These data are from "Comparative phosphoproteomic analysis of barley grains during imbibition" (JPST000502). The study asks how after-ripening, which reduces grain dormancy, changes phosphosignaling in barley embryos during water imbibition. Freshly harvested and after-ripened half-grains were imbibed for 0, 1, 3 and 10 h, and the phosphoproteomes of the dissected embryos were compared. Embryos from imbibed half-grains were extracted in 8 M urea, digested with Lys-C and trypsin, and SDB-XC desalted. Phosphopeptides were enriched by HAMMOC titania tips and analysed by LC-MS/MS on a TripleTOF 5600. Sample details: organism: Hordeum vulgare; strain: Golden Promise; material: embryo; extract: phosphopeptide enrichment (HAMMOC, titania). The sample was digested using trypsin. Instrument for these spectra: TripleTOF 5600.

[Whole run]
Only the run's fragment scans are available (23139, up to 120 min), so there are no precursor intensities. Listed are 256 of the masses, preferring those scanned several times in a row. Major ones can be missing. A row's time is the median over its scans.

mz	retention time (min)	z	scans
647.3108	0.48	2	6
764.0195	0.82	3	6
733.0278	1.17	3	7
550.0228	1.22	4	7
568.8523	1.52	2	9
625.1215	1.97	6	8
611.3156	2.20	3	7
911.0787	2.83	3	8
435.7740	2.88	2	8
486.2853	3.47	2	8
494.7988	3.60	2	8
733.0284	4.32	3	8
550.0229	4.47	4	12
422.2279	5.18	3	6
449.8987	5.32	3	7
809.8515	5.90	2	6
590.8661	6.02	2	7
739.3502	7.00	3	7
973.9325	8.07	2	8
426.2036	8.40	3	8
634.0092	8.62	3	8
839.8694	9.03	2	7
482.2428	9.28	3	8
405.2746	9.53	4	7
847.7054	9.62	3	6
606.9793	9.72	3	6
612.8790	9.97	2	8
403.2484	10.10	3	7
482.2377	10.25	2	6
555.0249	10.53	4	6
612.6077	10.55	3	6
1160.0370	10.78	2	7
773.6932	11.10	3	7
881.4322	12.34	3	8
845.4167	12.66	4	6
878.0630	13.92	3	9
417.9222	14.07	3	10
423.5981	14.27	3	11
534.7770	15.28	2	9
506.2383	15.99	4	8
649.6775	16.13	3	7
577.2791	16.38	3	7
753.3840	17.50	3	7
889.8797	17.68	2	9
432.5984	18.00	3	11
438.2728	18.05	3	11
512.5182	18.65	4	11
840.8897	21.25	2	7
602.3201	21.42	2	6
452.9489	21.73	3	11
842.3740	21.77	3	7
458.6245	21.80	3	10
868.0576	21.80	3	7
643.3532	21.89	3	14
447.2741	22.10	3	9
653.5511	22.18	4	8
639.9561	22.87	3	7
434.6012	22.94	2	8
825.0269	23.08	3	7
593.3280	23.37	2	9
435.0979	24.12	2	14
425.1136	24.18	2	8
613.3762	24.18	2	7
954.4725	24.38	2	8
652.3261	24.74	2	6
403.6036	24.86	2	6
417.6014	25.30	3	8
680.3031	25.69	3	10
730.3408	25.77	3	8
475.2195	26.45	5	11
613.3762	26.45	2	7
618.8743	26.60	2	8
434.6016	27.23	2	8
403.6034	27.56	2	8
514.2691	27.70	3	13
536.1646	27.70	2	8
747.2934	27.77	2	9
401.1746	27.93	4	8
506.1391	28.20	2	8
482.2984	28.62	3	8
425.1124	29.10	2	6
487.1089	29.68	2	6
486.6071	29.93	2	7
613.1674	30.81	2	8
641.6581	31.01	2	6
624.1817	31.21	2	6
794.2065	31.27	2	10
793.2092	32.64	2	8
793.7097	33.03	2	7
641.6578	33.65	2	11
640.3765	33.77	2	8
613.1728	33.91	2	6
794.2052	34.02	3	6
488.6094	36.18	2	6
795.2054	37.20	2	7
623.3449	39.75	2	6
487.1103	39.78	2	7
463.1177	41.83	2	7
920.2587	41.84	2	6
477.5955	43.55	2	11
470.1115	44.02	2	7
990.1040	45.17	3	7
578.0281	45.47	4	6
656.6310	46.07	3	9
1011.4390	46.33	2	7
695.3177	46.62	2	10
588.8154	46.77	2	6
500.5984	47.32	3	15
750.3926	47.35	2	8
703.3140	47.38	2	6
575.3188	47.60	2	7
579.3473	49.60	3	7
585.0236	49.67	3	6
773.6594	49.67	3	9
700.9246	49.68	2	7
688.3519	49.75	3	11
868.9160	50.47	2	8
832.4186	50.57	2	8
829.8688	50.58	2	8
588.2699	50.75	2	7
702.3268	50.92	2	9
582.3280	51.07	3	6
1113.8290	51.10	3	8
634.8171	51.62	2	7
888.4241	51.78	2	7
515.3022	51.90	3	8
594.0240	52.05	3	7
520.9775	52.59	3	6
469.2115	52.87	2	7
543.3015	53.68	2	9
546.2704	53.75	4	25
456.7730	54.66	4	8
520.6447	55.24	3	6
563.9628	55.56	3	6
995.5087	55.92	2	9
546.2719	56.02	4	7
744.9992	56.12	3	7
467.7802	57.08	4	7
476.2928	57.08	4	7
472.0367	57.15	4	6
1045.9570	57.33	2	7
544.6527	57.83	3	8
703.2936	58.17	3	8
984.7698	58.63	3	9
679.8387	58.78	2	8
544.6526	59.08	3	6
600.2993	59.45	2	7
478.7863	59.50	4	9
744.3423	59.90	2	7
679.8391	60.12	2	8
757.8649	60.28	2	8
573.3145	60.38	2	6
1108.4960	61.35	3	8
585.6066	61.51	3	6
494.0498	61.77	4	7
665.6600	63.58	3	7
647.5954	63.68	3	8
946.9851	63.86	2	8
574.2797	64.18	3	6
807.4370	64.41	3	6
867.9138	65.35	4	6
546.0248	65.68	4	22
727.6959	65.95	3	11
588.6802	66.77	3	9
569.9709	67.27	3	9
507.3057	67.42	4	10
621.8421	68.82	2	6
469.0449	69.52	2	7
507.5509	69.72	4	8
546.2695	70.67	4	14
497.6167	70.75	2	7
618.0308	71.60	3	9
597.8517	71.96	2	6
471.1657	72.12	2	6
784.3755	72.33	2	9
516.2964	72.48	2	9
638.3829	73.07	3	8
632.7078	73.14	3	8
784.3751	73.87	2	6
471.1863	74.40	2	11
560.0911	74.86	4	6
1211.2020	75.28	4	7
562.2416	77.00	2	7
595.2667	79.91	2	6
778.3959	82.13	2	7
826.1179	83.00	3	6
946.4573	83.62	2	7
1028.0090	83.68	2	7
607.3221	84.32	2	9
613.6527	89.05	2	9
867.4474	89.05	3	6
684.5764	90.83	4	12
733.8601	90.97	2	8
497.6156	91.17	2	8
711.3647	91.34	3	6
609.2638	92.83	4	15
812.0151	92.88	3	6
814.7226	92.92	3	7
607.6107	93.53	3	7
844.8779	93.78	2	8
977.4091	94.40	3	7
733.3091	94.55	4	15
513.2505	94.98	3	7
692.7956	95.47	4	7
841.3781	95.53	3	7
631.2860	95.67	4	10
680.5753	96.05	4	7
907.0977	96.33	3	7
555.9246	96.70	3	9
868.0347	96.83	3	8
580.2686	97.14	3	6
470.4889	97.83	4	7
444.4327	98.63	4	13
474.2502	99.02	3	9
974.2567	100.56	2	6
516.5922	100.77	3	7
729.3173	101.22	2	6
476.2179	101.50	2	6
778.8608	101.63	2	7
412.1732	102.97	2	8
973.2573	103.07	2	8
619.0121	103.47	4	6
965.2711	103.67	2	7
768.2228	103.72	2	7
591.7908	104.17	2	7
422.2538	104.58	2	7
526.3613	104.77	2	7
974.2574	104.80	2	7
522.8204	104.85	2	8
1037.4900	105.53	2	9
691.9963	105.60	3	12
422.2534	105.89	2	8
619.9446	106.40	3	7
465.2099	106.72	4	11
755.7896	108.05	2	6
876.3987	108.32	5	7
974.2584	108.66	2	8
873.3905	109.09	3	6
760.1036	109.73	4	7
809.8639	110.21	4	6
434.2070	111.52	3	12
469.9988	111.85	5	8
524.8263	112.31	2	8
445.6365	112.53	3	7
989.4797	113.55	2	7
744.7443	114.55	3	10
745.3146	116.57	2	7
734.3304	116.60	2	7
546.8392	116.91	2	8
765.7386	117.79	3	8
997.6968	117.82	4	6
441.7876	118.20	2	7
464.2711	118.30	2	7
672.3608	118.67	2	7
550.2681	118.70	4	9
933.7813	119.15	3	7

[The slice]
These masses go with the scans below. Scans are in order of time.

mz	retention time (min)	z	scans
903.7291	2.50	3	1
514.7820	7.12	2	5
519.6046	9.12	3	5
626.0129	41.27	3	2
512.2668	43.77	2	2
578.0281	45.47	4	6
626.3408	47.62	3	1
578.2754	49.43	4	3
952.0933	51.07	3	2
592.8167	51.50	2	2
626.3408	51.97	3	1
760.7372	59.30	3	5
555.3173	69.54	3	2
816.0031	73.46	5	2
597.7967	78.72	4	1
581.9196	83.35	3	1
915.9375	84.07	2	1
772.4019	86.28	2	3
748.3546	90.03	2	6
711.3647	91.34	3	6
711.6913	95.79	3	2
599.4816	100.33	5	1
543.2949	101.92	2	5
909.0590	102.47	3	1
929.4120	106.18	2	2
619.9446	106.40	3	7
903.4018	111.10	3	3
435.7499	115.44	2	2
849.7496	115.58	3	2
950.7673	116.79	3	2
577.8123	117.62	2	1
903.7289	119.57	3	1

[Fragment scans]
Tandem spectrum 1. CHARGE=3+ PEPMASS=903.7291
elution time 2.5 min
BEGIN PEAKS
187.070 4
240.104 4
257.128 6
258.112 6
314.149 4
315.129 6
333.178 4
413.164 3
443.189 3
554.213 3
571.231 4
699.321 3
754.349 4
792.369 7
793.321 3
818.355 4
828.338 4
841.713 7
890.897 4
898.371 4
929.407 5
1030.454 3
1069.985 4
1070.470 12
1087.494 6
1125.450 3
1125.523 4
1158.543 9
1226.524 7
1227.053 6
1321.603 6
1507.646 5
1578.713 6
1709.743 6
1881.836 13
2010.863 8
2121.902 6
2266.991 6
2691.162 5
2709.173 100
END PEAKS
Explained peaks: y3 333.178, y8 792.369, y11 1087.494, y12 1158.543, y13 1321.603, y15 1507.646, y15 2+ 754.349, y16 1578.713, y17 1709.743, y18 2+ 890.897, y19 1881.836, y20 2010.863, y21 2+ 1069.985, y22 2266.991, y24 2+ 1226.524, y25 3+ 841.713, b2 187.070, b3 258.112, b4 315.129, b5 443.189, b8 828.338, b9 929.407, y11-NH3 1070.470, y21-NH3 2121.902, b6-NH3 554.213, precursor 2709.173, GQQ internal 314.149
Top candidate: DAAGQQQQ(+0.98)TAMAGEYAGTHGTEATGEK (confidence 0.65) or DAAGQQQ(+0.98)QTAMAGEYAGTHGTEATGEK (confidence 0.20) or DAAGQQ(+0.98)QQTAMAGEYAGTHGTEATGEK (confidence 0.10)

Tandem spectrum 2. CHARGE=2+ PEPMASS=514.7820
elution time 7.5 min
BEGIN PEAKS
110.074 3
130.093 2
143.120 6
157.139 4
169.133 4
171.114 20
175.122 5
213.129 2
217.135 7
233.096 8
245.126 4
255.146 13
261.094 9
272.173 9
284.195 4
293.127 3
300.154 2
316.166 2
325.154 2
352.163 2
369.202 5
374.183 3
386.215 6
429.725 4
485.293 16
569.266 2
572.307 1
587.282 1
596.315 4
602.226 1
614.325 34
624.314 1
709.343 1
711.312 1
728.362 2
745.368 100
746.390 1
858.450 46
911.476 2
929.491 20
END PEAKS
Explained peaks: y1 175.122, y2 272.173, y3 386.215, y5 614.325, y6 745.368, y7 858.450, y7 2+ 429.725, y8 929.491, b2 171.114, b3 284.195, y2-NH3 255.146, y5-H2O 596.315, y8-H2O 911.476, a2 143.120
Top candidate: VAIMEVNPR (confidence 0.99)

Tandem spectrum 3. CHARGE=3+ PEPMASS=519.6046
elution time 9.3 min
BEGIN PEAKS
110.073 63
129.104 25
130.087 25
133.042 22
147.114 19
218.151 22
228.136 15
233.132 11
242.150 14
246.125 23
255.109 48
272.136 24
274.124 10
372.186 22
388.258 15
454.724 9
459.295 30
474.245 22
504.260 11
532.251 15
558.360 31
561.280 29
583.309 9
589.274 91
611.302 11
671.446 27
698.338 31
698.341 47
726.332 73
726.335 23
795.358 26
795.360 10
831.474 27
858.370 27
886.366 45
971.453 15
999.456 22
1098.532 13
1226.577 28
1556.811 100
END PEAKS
Explained peaks: y1 147.114, y2 218.151, y4 388.258, y5 459.295, y6 558.360, y7 671.446, y8 831.474, b2 272.136, b4 532.251, b5 589.274, b6 726.332, b7 886.366, b8 999.456, b9 1098.532, b11 1226.577, y1-NH3 130.087, b2-NH3 255.109, a4 504.260, a5 561.280, a6 698.338, a7 858.370, a8 971.453, precursor 1556.811, VAG internal 228.136, AGL internal 242.150, C(+57.02)L internal 274.124, RPYG internal 474.245, H immonium 110.073, C(cam) immonium 133.042
Top candidate: DRPYGHC(+57.02)LVAGLAK (confidence 0.99)

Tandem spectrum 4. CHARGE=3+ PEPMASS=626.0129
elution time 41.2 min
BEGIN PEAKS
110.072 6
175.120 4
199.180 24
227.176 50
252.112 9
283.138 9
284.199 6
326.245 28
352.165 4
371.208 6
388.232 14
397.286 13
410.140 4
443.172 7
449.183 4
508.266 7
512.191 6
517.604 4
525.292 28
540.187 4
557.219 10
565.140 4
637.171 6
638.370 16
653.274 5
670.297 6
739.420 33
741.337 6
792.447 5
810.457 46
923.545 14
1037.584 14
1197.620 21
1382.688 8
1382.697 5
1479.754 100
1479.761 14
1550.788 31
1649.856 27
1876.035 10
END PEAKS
Explained peaks: y1 175.120, y3 388.232, y4 525.292, y5 638.370, y6 739.420, y7 810.457, y8 923.545, y9 1037.584, y10 1197.620, y12 1382.697, y13 1479.754, y14 1550.788, y14 3+ 517.604, y15 1649.856, b2 227.176, b3 326.245, b4 397.286, y3-NH3 371.208, y4-NH3 508.266, y7-H2O 792.447, a2 199.180, precursor 1876.035, HN internal 252.112, LVA internal 284.199, PGQC(+57.02) internal 443.172, PGQC(+57.02)N internal 557.219, PGQC(+57.02)NL internal 670.297, H immonium 110.072
Top candidate: LLVAPGQC(+57.02)NLATIHNVR (confidence 0.99)

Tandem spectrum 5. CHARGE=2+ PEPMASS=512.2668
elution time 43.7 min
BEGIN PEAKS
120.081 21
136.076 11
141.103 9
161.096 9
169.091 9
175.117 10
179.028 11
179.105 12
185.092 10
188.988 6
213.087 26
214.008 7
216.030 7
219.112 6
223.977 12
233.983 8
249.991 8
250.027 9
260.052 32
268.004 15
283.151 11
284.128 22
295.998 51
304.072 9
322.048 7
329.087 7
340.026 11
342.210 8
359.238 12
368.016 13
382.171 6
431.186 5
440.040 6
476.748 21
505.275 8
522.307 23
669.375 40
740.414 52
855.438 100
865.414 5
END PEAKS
Explained peaks: y1 175.117, y3 359.238, y4 522.307, y5 669.375, y6 740.414, y7 855.438, y8 2+ 476.748, b3 284.128, y3-NH3 342.210, y4-NH3 505.275, a2 141.103, PD-CO internal 185.092, PD internal 213.087, AF internal 219.112, F immonium 120.081, Y immonium 136.076
Top candidate: APDAFYALR (confidence 0.99)

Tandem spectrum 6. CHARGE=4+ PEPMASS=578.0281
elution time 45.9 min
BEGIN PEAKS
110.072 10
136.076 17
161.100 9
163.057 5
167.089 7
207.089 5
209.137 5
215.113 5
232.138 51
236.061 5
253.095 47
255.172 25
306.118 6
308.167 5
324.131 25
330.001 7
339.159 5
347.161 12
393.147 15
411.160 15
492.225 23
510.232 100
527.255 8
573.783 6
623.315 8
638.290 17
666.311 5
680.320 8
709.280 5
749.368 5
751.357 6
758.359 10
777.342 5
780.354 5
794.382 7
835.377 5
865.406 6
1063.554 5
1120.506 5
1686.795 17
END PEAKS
Explained peaks: y2 232.138, y3 347.161, y5 623.315, y7 794.382, y12 2+ 666.311, b2 253.095, b3 324.131, b4 411.160, b5 510.232, b6 638.290, b8 865.406, b14 2+ 758.359, b16 1686.795, y2-NH3 215.113, y7-NH3 777.342, y10-NH3 1120.506, b3-H2O 306.118, b4-H2O 393.147, b5-H2O 492.225, b14-H2O 2+ 749.368, b16-NH3 2+ 835.377, H immonium 110.072, Y immonium 136.076
Top candidate: DHASVQINIGHVDENGLYDGR (confidence 0.99)

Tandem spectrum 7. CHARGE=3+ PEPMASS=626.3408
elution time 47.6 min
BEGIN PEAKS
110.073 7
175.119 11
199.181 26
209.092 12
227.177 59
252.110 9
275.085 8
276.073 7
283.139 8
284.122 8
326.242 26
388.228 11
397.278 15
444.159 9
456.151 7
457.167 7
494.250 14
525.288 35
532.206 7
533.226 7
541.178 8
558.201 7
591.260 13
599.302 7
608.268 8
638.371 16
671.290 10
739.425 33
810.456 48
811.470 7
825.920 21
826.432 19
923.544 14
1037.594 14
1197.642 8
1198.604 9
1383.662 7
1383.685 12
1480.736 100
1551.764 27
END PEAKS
Relative to scan 4, this peptide measures about 0.98 Da heavier. Recurring here: scan 4's y1, y3, y4, y5, y6, y7, y8 and y9. Moved by the same mass: that scan's y12 to 1383.685, y13 to 1480.736, y14 to 1551.764.
Explained peaks: y1 175.119, y3 388.228, y4 525.288, y5 638.371, y6 739.425, y7 810.456, y8 923.544, y9 1037.594, y10 2+ 599.302, y12 1383.685, y13 1480.736, y14 1551.764, y15 2+ 825.920, b2 227.177, b3 326.242, b4 397.278, a2 199.181, HN internal 252.110, PGQ(+0.98) internal 284.122, H immonium 110.073
Top candidate: LLVAPGQ(+0.98)C(+57.02)NLATIHNVR (confidence 0.65) or LLVAPGQC(+57.02)N(+0.98)LATIHNVR (confidence 0.30)

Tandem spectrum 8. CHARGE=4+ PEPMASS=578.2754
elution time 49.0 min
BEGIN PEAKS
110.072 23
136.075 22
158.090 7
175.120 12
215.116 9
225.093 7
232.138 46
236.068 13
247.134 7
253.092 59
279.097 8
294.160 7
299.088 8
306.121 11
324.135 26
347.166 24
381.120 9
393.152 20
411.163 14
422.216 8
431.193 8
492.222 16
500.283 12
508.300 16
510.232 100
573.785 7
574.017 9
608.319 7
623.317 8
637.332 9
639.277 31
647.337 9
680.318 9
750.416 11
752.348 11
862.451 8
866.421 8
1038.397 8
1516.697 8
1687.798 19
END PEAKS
Compared with scan 6, this peptide measures about 0.99 Da heavier. Shared peaks include that scan's b2, b3, b4, b5, y2, y3 and y5. Shifted by that mass: that scan's b6 to 639.277, b16 to 1687.798.
Explained peaks: y1 175.120, y2 232.138, y3 347.166, y5 623.317, b2 253.092, b3 324.135, b4 411.163, b5 510.232, b6 639.277, b7 752.348, b14 1516.697, b16 1687.798, y1-NH3 158.090, y2-NH3 215.116, b3-H2O 306.121, b4-H2O 393.152, b5-H2O 492.222, precursor-NH3 4+ 574.017, YD internal 279.097, NIGH internal 422.216, H immonium 110.072, Y immonium 136.075
Top candidate: DHASVQ(+0.98)INIGHVDENGLYDGR (confidence 0.90)

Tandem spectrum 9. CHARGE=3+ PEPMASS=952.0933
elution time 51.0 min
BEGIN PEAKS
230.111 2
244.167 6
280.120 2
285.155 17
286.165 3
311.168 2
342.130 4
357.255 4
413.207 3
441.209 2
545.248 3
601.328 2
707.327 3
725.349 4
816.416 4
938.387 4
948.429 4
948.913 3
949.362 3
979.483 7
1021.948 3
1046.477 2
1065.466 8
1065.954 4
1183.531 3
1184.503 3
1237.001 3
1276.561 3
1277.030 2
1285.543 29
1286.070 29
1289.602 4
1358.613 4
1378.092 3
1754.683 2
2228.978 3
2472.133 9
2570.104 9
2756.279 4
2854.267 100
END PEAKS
Explained peaks: y2 244.167, y3 357.255, y5 601.328, y7 816.416, y8 979.483, y17 2+ 948.429, y18 2+ 1021.948, y19 2+ 1065.466, y20 2228.978, y23 2570.104, y23 2+ 1285.543, y25 2+ 1378.092, b3 285.155, b7 725.349, b10 1046.477, b18 2+ 938.387, y23-H3PO4 2472.133, y23-H2O 2+ 1276.561, y23-NH3 2+ 1277.030, b7-H2O 707.327, precursor 2854.267, PDE internal 342.130
Top candidate: VGQPDEVSFSGASHS(+79.97)PNVYSQEDLPK (confidence 0.70) or VGQPDEVSFSGAS(+79.97)HSPNVYSQEDLPK (confidence 0.15)

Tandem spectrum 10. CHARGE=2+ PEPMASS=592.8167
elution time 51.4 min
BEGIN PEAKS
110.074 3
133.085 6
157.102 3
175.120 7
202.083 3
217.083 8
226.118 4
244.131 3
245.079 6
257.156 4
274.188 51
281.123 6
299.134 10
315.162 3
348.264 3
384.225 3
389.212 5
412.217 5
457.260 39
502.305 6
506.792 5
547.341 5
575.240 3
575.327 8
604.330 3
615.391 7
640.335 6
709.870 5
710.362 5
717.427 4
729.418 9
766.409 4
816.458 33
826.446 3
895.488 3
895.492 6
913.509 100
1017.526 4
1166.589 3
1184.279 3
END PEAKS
Explained peaks: y1 175.120, y2 274.188, y3 389.212, y4 502.305, y5 615.391, y6 729.418, y7 816.458, y8 913.509, y8 2+ 457.260, y9 2+ 506.792, y2-NH3 257.156, y8-H2O 895.492, a3 244.131, SN internal 202.083, PSN-H2O internal 281.123, PSN internal 299.134, PSNL internal 412.217, PSNLLD internal 640.335
Top candidate: GDVPSNLLDVR (confidence 0.99)

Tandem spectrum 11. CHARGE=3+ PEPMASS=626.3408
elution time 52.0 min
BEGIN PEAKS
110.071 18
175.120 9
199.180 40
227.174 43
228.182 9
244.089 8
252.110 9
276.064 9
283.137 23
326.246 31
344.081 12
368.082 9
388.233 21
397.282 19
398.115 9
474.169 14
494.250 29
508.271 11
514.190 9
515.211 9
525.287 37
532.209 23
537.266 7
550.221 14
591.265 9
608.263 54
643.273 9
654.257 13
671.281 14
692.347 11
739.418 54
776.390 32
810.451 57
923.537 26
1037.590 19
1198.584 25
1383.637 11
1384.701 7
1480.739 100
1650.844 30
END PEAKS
Explained peaks: y1 175.120, y3 388.233, y4 525.287, y6 739.418, y7 810.451, y8 923.537, y9 1037.590, y12 2+ 692.347, y13 1480.739, y14 2+ 776.390, y15 1650.844, b2 227.174, b3 326.246, b4 397.282, y4-NH3 508.271, a2 199.180, HN internal 252.110, PGQ(+0.98)C(+57.02)NL internal 671.281, H immonium 110.071
Top candidate: LLVAPGQ(+0.98)C(+57.02)NLATIHNVR (confidence 0.50) or LLVAPGQC(+57.02)N(+0.98)LATIHNVR (confidence 0.45)

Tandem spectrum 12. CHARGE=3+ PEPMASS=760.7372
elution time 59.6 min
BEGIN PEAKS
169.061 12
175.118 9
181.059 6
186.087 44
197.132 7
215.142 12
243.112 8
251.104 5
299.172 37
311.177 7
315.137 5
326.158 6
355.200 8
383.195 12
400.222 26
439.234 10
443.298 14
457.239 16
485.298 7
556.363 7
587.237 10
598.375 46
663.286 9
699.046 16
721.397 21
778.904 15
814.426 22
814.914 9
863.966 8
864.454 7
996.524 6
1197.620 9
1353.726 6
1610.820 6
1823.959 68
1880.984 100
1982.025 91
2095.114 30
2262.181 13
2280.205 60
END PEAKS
Explained peaks: y1 175.118, y4 485.298, y5 598.375, y14 2+ 721.397, y15 2+ 778.904, y16 2+ 814.426, y17 2+ 863.966, y18 1823.959, y19 1880.984, y20 1982.025, y21 2095.114, y21 3+ 699.046, b2 186.087, b3 299.172, b4 400.222, b5 457.239, y9-H2O 996.524, y11-NH3 1197.620, y13-NH3 1353.726, y16-NH3 1610.820, b2-NH3 169.061, b4-NH3 383.195, b5-H2O 439.234, precursor 2280.205, TGPV internal 355.200
Top candidate: GQLTGPVADAGVTVTEADLPGRR (confidence 0.99)

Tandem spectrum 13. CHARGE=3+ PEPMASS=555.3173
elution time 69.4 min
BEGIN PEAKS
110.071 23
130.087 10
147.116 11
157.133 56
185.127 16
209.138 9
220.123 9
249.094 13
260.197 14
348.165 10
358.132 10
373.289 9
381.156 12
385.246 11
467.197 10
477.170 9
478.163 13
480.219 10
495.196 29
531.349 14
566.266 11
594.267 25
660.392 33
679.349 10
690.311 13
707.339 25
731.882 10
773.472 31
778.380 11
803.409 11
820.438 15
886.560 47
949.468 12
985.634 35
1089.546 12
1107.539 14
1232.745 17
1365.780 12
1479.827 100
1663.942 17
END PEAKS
Explained peaks: y2 260.197, y5 531.349, y6 660.392, y7 773.472, y8 886.560, y9 985.634, y12 1365.780, y13 1479.827, b2 185.127, b7 778.380, y1-NH3 130.087, y11-H2O 1232.745, a2 157.133, precursor 1663.942, NDQ internal 358.132, GTLL internal 385.246, DQHV internal 480.219, NDQH internal 495.196, H immonium 110.071
Top candidate: ALNDQHVLLEGTLLK (confidence 0.99)

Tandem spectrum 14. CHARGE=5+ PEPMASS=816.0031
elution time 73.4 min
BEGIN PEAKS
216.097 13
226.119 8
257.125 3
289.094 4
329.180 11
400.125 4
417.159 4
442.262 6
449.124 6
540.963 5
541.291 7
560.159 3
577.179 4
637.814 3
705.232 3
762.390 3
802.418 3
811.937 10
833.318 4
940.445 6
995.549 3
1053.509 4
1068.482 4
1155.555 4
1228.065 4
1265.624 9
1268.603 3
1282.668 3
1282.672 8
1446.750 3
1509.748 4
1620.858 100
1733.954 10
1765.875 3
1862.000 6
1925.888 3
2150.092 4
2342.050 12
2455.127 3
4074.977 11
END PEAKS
Explained peaks: nothing assigned
Top candidate: unidentified

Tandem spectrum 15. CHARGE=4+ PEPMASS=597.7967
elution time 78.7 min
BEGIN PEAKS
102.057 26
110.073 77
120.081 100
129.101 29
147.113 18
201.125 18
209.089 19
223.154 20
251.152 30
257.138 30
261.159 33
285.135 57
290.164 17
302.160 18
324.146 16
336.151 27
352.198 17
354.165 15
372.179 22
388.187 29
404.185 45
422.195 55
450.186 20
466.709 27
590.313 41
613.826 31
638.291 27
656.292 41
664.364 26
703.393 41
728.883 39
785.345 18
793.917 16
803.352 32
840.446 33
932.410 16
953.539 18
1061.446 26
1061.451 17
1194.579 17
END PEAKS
Explained peaks: y1 147.113, y2 261.159, y5 590.313, y6 703.393, y6 2+ 352.198, y7 840.446, y8 953.539, y12 2+ 664.364, y13 2+ 728.883, b2 285.135, b3 422.195, b5 656.292, b6 803.352, b7 932.410, b7 2+ 466.709, b8 1061.446, y1-H2O 129.101, b3-H2O 404.185, b5-H2O 638.291, b6-H2O 785.345, a2 257.138, precursor 2+ 1194.579, IH-CO internal 223.154, IH internal 251.152, H immonium 110.073, F immonium 120.081
Top candidate: FHHFSFEETTATIHLSLENK (confidence 0.99)

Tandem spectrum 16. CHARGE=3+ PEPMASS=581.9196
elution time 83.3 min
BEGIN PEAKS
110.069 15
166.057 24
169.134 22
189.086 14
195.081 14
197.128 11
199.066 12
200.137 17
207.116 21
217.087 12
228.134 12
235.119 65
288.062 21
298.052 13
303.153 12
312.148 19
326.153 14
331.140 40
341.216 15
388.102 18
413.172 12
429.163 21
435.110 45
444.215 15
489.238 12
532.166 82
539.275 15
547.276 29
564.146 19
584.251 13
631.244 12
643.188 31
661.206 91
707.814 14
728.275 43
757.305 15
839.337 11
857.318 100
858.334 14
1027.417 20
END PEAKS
Explained peaks: y2 564.146, y3 661.206, y5 857.318, y5 2+ 429.163, y7 1027.417, b4 444.215, y3-H2O 643.188, b2-H2O 199.066, b3-H2O 312.148, b5-H2O 539.275, b7-NH3 757.305, a2 189.086, LC(+57.02)G internal 331.140, LNL internal 341.216, H immonium 110.069
Top candidate: DTLNLC(+57.02)GIPVPHC(+305.07) (confidence 0.40)

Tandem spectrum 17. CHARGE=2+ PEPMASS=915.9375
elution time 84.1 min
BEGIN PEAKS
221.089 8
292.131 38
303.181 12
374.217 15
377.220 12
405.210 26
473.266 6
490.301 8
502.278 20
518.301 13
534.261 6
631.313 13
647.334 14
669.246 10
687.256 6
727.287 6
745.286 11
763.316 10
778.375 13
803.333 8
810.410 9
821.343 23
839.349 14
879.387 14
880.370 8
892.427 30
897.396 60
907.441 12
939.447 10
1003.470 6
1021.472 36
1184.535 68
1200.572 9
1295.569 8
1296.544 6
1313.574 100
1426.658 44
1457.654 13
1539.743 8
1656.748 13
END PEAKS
Explained peaks: y2 303.181, y3 374.217, y4 502.278, y5 631.313, y6 778.375, y7 892.427, y8 1021.472, y9 1184.535, y10 1313.574, y11 1426.658, y12 1539.743, b2 221.089, b3 292.131, b4 405.210, b5 518.301, b6 647.334, b7 810.410, b8 939.447, b10 1200.572, b12 1457.654, b14 1656.748, y8-H2O 1003.470, y10-H2O 1295.569, y10-NH3 1296.544, a4 377.220, a5 490.301, precursor-NH3 2+ 907.441
Top candidate: GYALIEYENFEQAQR (confidence 0.99)

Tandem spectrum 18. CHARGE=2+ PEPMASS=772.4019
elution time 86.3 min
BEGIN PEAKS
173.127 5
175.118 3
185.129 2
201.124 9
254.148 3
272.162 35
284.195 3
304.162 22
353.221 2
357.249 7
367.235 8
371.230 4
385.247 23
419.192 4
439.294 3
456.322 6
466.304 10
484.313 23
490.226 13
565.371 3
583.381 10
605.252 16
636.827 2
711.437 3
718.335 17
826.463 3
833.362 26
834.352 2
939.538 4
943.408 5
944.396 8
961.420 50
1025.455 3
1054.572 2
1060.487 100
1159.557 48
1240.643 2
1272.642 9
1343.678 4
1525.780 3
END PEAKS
Explained peaks: y1 175.118, y2 304.162, y3 419.192, y4 490.226, y5 605.252, y6 718.335, y7 833.362, y8 961.420, y9 1060.487, y10 1159.557, y11 1272.642, y11 2+ 636.827, y12 1343.678, b2 201.124, b3 272.162, b4 385.247, b5 484.313, b6 583.381, b7 711.437, b8 826.463, b9 939.538, b10 1054.572, b12 1240.643, y8-H2O 943.408, y8-NH3 944.396, b3-H2O 254.148, b4-H2O 367.235, b5-H2O 466.304, b6-H2O 565.371, a2 173.127, a4 357.249, LA internal 185.129, ALV internal 284.195
Top candidate: SLALVVQDIDADER (confidence 0.99)

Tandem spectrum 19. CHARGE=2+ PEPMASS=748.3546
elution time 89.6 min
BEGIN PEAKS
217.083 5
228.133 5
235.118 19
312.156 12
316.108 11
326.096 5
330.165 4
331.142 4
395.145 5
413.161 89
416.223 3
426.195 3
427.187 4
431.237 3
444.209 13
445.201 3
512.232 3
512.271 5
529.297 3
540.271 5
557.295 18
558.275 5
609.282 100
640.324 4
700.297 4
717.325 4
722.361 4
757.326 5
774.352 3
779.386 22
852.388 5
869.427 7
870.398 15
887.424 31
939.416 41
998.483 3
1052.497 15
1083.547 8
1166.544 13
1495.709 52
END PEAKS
Explained peaks: y2 316.108, y3 413.161, y4 512.232, y5 609.282, y6 722.361, y7 779.386, y8 939.416, y9 1052.497, y10 1166.544, y11 2+ 640.324, b2 217.083, b3 330.165, b4 444.209, b5 557.295, b6 717.325, b7 774.352, b8 887.424, b10 1083.547, b3-H2O 312.156, b4-H2O 426.195, b4-NH3 427.187, b5-NH3 540.271, b6-NH3 700.297, b7-NH3 757.326, b8-H2O 869.427, b8-NH3 870.398, a5 529.297, precursor 1495.709, LN internal 228.133, PH internal 235.118, LC(+57.02)G internal 331.142
Top candidate: DTLNLC(+57.02)GIPVPHC(+57.02) (confidence 0.99)

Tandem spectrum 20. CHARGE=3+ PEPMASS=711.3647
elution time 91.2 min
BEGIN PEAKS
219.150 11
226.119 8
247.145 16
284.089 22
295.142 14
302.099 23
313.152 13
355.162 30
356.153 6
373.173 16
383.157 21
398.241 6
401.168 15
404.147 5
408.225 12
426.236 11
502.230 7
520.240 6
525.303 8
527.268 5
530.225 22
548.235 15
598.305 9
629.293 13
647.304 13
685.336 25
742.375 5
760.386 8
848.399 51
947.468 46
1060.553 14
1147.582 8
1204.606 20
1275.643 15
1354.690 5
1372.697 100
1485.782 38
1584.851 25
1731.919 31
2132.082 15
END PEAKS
Explained peaks: y4 527.268, y5 598.305, y6 685.336, y7 848.399, y8 947.468, y9 1060.553, y10 1147.582, y11 1204.606, y12 1275.643, y13 1372.697, y14 1485.782, y15 1584.851, y16 1731.919, b3 302.099, b4 401.168, b5 548.235, b6 647.304, b7 760.386, y13-H2O 1354.690, b3-H2O 284.089, b4-H2O 383.157, b5-H2O 530.225, b6-H2O 629.293, b7-H2O 742.375, a4 373.173, a5 520.240, precursor 2132.082, VF-CO internal 219.150, PAG internal 226.119, VF internal 247.145, PAGS internal 313.152, PAGSI internal 426.236, PAGSIV internal 525.303
Top candidate: EGDVFVIPAGSIVYSANTHR (confidence 0.99)

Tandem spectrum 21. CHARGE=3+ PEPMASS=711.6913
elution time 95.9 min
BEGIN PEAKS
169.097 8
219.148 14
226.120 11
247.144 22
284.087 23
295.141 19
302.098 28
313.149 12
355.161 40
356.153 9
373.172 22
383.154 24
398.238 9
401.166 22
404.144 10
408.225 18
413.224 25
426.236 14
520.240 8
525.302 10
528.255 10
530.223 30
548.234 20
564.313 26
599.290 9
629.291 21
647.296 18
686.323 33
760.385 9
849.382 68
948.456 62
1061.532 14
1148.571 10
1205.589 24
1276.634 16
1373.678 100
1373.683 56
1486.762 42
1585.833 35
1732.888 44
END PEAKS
Against scan 20, the neutral mass is about 0.98 Da heavier. Shared peaks include scan 20's b3, b4, b5, b6 and b7. Shifted by that mass: that scan's y4 to 528.255, y5 to 599.290, y6 to 686.323, y7 to 849.382, y8 to 948.456.
Explained peaks: y3 413.224, y4 528.255, y5 599.290, y6 686.323, y7 849.382, y8 948.456, y9 1061.532, y10 1148.571, y11 1205.589, y12 1276.634, y13 1373.678, y14 1486.762, y15 1585.833, y16 1732.888, b3 302.098, b4 401.166, b5 548.234, b6 647.296, b7 760.385, b3-H2O 284.087, b4-H2O 383.154, b5-H2O 530.223, b6-H2O 629.291, a4 373.172, a5 520.240, PA internal 169.097, VF-CO internal 219.148, PAG internal 226.120, VF internal 247.144, PAGS internal 313.149, PAGSI internal 426.236, PAGSIV internal 525.302
Top candidate: EGDVFVIPAGSIVYSAN(+0.98)THR (confidence 0.99)

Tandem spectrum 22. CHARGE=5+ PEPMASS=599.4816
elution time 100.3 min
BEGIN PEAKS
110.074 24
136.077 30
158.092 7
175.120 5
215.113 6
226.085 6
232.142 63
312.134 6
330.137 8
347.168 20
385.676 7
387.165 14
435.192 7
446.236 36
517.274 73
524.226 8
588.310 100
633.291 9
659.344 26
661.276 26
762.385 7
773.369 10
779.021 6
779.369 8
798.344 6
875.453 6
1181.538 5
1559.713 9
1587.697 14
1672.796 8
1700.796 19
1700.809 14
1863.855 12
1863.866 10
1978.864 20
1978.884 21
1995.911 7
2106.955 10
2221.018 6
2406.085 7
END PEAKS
Explained peaks: y1 175.120, y2 232.142, y3 347.168, y4 446.236, y5 517.274, y6 588.310, y7 659.344, b3 387.165, b4 524.226, b5 661.276, b6 798.344, b7 2+ 435.192, b13 1587.697, b14 1700.796, b15 1863.866, b16 1978.884, b17 2106.955, b18 2221.018, b19 3+ 779.021, b20 2406.085, y1-NH3 158.092, y2-NH3 215.113, y3-NH3 330.137, a5 633.291, H immonium 110.074, Y immonium 136.077
Top candidate: DDRHHHASQRPSYLYDQNNAAAVDGR (confidence 0.99)

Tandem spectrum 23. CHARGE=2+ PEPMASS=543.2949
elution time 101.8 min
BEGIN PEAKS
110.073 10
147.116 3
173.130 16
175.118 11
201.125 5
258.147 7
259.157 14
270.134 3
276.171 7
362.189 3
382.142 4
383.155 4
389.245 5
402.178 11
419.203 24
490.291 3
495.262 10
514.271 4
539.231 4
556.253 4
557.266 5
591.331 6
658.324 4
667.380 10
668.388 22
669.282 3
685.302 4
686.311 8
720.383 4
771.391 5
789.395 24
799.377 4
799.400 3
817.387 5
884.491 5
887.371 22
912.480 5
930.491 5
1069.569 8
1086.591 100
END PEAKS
Explained peaks: y1 175.118, y5 667.380, b3 419.203, b4 556.253, b5 685.302, b3-NH3 402.178, b4-NH3 539.231, H immonium 110.073
Top candidate: RFDHELIR (confidence 0.65) or RFDHELLR (confidence 0.35)

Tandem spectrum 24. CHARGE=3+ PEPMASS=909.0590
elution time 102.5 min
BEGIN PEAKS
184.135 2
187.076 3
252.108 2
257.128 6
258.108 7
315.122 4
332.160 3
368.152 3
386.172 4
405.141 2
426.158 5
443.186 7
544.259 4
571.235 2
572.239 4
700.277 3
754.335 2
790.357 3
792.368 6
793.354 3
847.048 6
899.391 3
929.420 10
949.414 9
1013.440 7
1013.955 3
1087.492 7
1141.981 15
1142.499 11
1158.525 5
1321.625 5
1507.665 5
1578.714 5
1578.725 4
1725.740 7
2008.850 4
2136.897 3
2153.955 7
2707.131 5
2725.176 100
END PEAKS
Explained peaks: y8 792.368, y9 929.420, y11 1087.492, y11 2+ 544.259, y12 1158.525, y13 1321.625, y15 1507.665, y15 2+ 754.335, y16 1578.714, y17 1725.740, y19 2+ 949.414, y20 2+ 1013.440, y21 2153.955, y22 2+ 1141.981, b3 258.108, b5 443.186, b6 572.239, b7 700.277, y20-NH3 2008.850, y21-NH3 2136.897, b5-NH3 426.158, precursor 2725.176, M(+15.99)AGE internal 405.141
Top candidate: DAAGQQ(+0.98)QQTAM(+15.99)AGEYAGTHGTEATGEK (confidence 0.50) or DAAGQQQ(+0.98)QTAM(+15.99)AGEYAGTHGTEATGEK (confidence 0.45)

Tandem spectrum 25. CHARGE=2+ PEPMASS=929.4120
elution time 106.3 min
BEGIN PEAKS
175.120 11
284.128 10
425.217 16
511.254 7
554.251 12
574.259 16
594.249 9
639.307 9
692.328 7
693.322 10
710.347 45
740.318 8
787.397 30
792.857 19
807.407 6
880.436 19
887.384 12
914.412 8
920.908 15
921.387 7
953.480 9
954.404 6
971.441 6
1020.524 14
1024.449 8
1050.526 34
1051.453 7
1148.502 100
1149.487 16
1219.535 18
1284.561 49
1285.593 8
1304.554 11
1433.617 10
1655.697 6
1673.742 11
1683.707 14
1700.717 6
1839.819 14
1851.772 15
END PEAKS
Explained peaks: y1 175.120, y3 425.217, y4 554.251, y6 740.318, y7 887.384, y8 1024.449, y9 2+ 594.249, y10 1284.561, y13 2+ 792.857, b6 574.259, b9 971.441, b12 1304.554, b13 1433.617, b15 1683.707, b9-NH3 954.404, a15 1655.697, precursor-NH3 2+ 920.908
Top candidate: SGESGRPYHFGEESYR (confidence 0.99)

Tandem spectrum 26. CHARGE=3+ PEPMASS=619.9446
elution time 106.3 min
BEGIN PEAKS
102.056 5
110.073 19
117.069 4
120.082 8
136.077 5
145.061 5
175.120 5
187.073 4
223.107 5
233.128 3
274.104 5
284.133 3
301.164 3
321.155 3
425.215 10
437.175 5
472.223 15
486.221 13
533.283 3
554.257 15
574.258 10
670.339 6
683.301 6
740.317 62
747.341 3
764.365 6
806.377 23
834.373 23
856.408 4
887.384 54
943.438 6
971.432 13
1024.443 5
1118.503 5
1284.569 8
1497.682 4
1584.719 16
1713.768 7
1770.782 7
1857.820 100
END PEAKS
Same neutral mass as scan 25, at another charge and at about the same time. Shared peaks include scan 25's b9, y1, y3, y4, y6, y7, y8 and y10.
Explained peaks: y1 175.120, y3 425.215, y4 554.257, y5 683.301, y6 740.317, y7 887.384, y8 1024.443, y10 1284.569, y12 1497.682, y13 1584.719, y14 1713.768, y15 1770.782, b2 145.061, b3 274.104, b6 574.258, b8 834.373, b9 971.432, b9 2+ 486.221, b10 1118.503, y2-NH3 321.155, a8 806.377, a9 943.438, precursor 1857.820, GE internal 187.073, SGR internal 301.164, E immonium 102.056, H immonium 110.073, F immonium 120.082, Y immonium 136.077
Top candidate: SGESGRPYHFGEESYR (confidence 0.99)

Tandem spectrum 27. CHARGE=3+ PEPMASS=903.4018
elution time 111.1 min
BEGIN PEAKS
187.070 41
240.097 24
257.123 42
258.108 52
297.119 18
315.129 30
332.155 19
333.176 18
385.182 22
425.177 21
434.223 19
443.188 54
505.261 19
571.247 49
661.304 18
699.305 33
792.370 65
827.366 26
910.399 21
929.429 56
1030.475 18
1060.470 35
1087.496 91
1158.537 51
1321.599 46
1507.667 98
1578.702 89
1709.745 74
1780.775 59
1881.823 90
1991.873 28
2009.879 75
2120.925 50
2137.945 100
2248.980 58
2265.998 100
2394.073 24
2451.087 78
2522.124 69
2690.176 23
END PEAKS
Explained peaks: y3 333.176, y4 434.223, y5 505.261, y8 792.370, y9 929.429, y10 1030.475, y11 1087.496, y12 1158.537, y13 1321.599, y13 2+ 661.304, y15 1507.667, y16 1578.702, y17 1709.745, y18 1780.775, y19 1881.823, y20 2009.879, y21 2137.945, y22 2265.998, y23 2394.073, y24 2451.087, y25 2522.124, b2 187.070, b3 258.108, b4 315.129, b5 443.188, b6 571.247, b7 699.305, b8 827.366, y20-H2O 1991.873, y21-NH3 2120.925, y21-H2O 2+ 1060.470, y22-NH3 2248.980, b3-H2O 240.097, b4-H2O 297.119, b5-H2O 425.177, b9-H2O 910.399, QQ internal 257.123, QQQ internal 385.182
Top candidate: DAAGQQQQTAMAGEYAGTHGTEATGEK (confidence 0.99)

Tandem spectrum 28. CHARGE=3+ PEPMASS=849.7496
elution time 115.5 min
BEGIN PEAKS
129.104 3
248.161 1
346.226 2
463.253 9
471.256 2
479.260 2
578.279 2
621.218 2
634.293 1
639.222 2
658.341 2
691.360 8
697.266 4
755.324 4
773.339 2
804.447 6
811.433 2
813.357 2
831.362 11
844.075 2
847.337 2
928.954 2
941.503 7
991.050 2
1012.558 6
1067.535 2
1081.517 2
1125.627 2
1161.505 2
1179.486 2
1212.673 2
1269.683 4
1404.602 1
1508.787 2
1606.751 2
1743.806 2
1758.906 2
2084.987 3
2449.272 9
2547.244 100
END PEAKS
Explained peaks: y2 248.161, y4 463.253, y5 578.279, y6 691.360, y7 804.447, y8 941.503, y8 2+ 471.256, y9 1012.558, y10 1125.627, y11 1212.673, y12 1269.683, b11 1179.486, b16 1606.751, b17 1743.806, b18 2+ 928.954, b20 2084.987, b8-NH3 847.337, b11-H3PO4 1081.517, b11-H2O 1161.505, b14-H2O 1404.602, b16-H3PO4 1508.787, b18-H3PO4 1758.906, a2 129.104, precursor-NH3 3+ 844.075, precursor 2547.244, HLID internal 479.260
Top candidate: GVDES(+79.97)PKADLSVGSLAHLIDSQTK (confidence 0.75) or GVDESPKADLS(+79.97)VGSLAHLIDSQTK (confidence 0.10)

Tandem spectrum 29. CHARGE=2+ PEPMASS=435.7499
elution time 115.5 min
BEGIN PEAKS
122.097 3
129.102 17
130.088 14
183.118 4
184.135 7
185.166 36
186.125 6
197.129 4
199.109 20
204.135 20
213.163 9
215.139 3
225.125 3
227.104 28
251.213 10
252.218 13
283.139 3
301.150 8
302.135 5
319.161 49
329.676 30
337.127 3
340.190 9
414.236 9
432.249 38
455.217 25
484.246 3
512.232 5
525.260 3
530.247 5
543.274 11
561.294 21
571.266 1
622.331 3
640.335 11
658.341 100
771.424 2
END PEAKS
Explained peaks: y2 204.135, y3 319.161, y4 432.249, y5 561.294, y6 658.341, y6 2+ 329.676, y7 771.424, b2 213.163, y1-H2O 129.102, y1-NH3 130.088, y2-H2O 186.125, y3-H2O 301.150, y3-NH3 302.135, y4-H2O 414.236, y5-H2O 543.274, y6-H2O 640.335, a2 185.166, PE-CO internal 199.109, PE internal 227.104, LPE internal 340.190, PELN(+0.98) internal 455.217
Top candidate: VLPELN(+0.98)GK (confidence 0.99)

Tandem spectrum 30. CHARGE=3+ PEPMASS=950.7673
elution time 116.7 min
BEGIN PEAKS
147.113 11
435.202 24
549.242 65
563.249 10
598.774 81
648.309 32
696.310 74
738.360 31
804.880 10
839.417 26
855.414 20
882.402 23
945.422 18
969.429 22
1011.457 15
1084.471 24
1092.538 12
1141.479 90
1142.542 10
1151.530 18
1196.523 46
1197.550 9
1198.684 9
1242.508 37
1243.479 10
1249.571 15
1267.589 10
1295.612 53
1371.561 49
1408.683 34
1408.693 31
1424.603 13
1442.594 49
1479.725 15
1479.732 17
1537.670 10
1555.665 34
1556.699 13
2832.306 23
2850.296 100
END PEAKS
Explained peaks: y1 147.113, y3 435.202, y4 549.242, y5 696.310, y6 882.402, y7 969.429, y8 1084.471, y9 1141.479, y10 1242.508, y11 1371.561, y12 1442.594, y13 1555.665, b6 738.360, b7 839.417, b9 1011.457, b10 2+ 563.249, b11 1196.523, b11 2+ 598.774, b12 1295.612, b12 2+ 648.309, b13 1408.693, b14 1479.725, b15 2+ 804.880, b16 2+ 855.414, b21 2+ 1151.530, y12-H2O 1424.603, y13-H2O 1537.670, b21-H2O 2+ 1142.542, precursor 2850.296
Top candidate: HIQDMLTGDNAVLAETGDSWFNC(+57.02)QK (confidence 0.99)

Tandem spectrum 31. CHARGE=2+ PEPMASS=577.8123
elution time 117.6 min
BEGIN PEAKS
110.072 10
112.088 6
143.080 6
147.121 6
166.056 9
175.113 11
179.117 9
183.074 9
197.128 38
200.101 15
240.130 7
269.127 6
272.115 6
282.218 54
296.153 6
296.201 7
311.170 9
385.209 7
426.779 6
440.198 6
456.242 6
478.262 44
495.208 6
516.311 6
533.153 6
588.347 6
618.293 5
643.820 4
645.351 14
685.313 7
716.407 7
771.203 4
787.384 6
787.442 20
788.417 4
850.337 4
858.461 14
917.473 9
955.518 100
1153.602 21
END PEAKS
Explained peaks: y4 516.311, y5 645.351, y6 716.407, y7 787.442, y8 858.461, y9 955.518, y9 2+ 478.262, b2 200.101, y7-H2O 2+ 385.209, b2-NH3 183.074, AA internal 143.080, PAAA internal 311.170, R-NH3 immonium 112.088
Top candidate: AQPAAAELVER (confidence 0.99)

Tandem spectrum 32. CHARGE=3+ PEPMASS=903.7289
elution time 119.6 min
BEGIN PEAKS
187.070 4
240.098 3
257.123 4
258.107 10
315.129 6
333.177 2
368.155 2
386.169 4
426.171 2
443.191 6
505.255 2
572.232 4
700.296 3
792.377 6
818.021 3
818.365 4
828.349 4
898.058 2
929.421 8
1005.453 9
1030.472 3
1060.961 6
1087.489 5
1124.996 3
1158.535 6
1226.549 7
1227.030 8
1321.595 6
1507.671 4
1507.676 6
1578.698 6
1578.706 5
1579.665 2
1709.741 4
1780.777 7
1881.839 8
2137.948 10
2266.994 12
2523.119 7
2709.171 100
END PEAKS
Against scan 27, this peptide measures about 0.98 Da heavier. The peaks in common include scan 27's y11, y12, y13, y15, y16, y17, y19 and y21. Moved by the same mass: that scan's b6 to 572.232, b7 to 700.296, b8 to 828.349, y22 to 2266.994, y25 to 2523.119.
Explained peaks: y3 333.177, y5 505.255, y8 792.377, y9 929.421, y10 1030.472, y11 1087.489, y12 1158.535, y13 1321.595, y15 1507.671, y16 1578.706, y17 1709.741, y19 1881.839, y20 2+ 1005.453, y21 2137.948, y22 2266.994, y24 2+ 1226.549, y25 2523.119, b2 187.070, b3 258.107, b4 315.129, b5 443.191, b6 572.232, b7 700.296, b8 828.349, b18 1780.777, y21-NH3 2+ 1060.961, y22-H2O 2+ 1124.996, b3-H2O 240.098, precursor-NH3 3+ 898.058, precursor 2709.171, QQ internal 257.123, QQ(+0.98)Q internal 386.169
Top candidate: DAAGQQ(+0.98)QQTAMAGEYAGTHGTEATGEK (confidence 0.90) or DAAGQ(+0.98)QQQTAMAGEYAGTHGTEATGEK (confidence 0.05)

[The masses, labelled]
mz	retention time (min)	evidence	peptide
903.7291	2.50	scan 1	DAAGQQQQ(+0.98)TAMAGEYAGTHGTEATGEK (site uncertain)
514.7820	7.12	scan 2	VAIMEVNPR
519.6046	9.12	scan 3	DRPYGHC(+57.02)LVAGLAK
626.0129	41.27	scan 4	LLVAPGQC(+57.02)NLATIHNVR
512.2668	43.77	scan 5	APDAFYALR
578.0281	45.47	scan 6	DHASVQINIGHVDENGLYDGR
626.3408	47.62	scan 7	LLVAPGQ(+0.98)C(+57.02)NLATIHNVR (site uncertain)
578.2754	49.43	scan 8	DHASVQ(+0.98)INIGHVDENGLYDGR
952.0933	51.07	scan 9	VGQPDEVSFSGASHS(+79.97)PNVYSQEDLPK (site uncertain)
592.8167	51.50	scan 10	GDVPSNLLDVR
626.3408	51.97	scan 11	LLVAPGQ(+0.98)C(+57.02)NLATIHNVR (site uncertain)
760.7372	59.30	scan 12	GQLTGPVADAGVTVTEADLPGRR
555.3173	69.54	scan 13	ALNDQHVLLEGTLLK
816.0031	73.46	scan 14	unknown
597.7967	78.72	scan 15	FHHFSFEETTATIHLSLENK
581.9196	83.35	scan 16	DTLNLC(+57.02)GIPVPHC(+305.07) (only a guess)
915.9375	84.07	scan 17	GYALIEYENFEQAQR
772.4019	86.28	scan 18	SLALVVQDIDADER
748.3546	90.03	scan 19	DTLNLC(+57.02)GIPVPHC(+57.02)
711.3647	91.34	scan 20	EGDVFVIPAGSIVYSANTHR
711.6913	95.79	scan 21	EGDVFVIPAGSIVYSAN(+0.98)THR
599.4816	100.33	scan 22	DDRHHHASQRPSYLYDQNNAAAVDGR
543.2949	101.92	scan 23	RFDHELIR (I or L uncertain)
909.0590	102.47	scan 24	DAAGQQ(+0.98)QQTAM(+15.99)AGEYAGTHGTEATGEK (site uncertain)
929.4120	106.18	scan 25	SGESGRPYHFGEESYR
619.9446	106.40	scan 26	SGESGRPYHFGEESYR
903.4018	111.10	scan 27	DAAGQQQQTAMAGEYAGTHGTEATGEK
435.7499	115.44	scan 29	VLPELN(+0.98)GK
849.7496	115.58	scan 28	GVDES(+79.97)PKADLSVGSLAHLIDSQTK (site uncertain)
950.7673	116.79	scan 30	HIQDMLTGDNAVLAETGDSWFNC(+57.02)QK
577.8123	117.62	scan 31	AQPAAAELVER
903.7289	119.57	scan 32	DAAGQQ(+0.98)QQTAMAGEYAGTHGTEATGEK (site uncertain)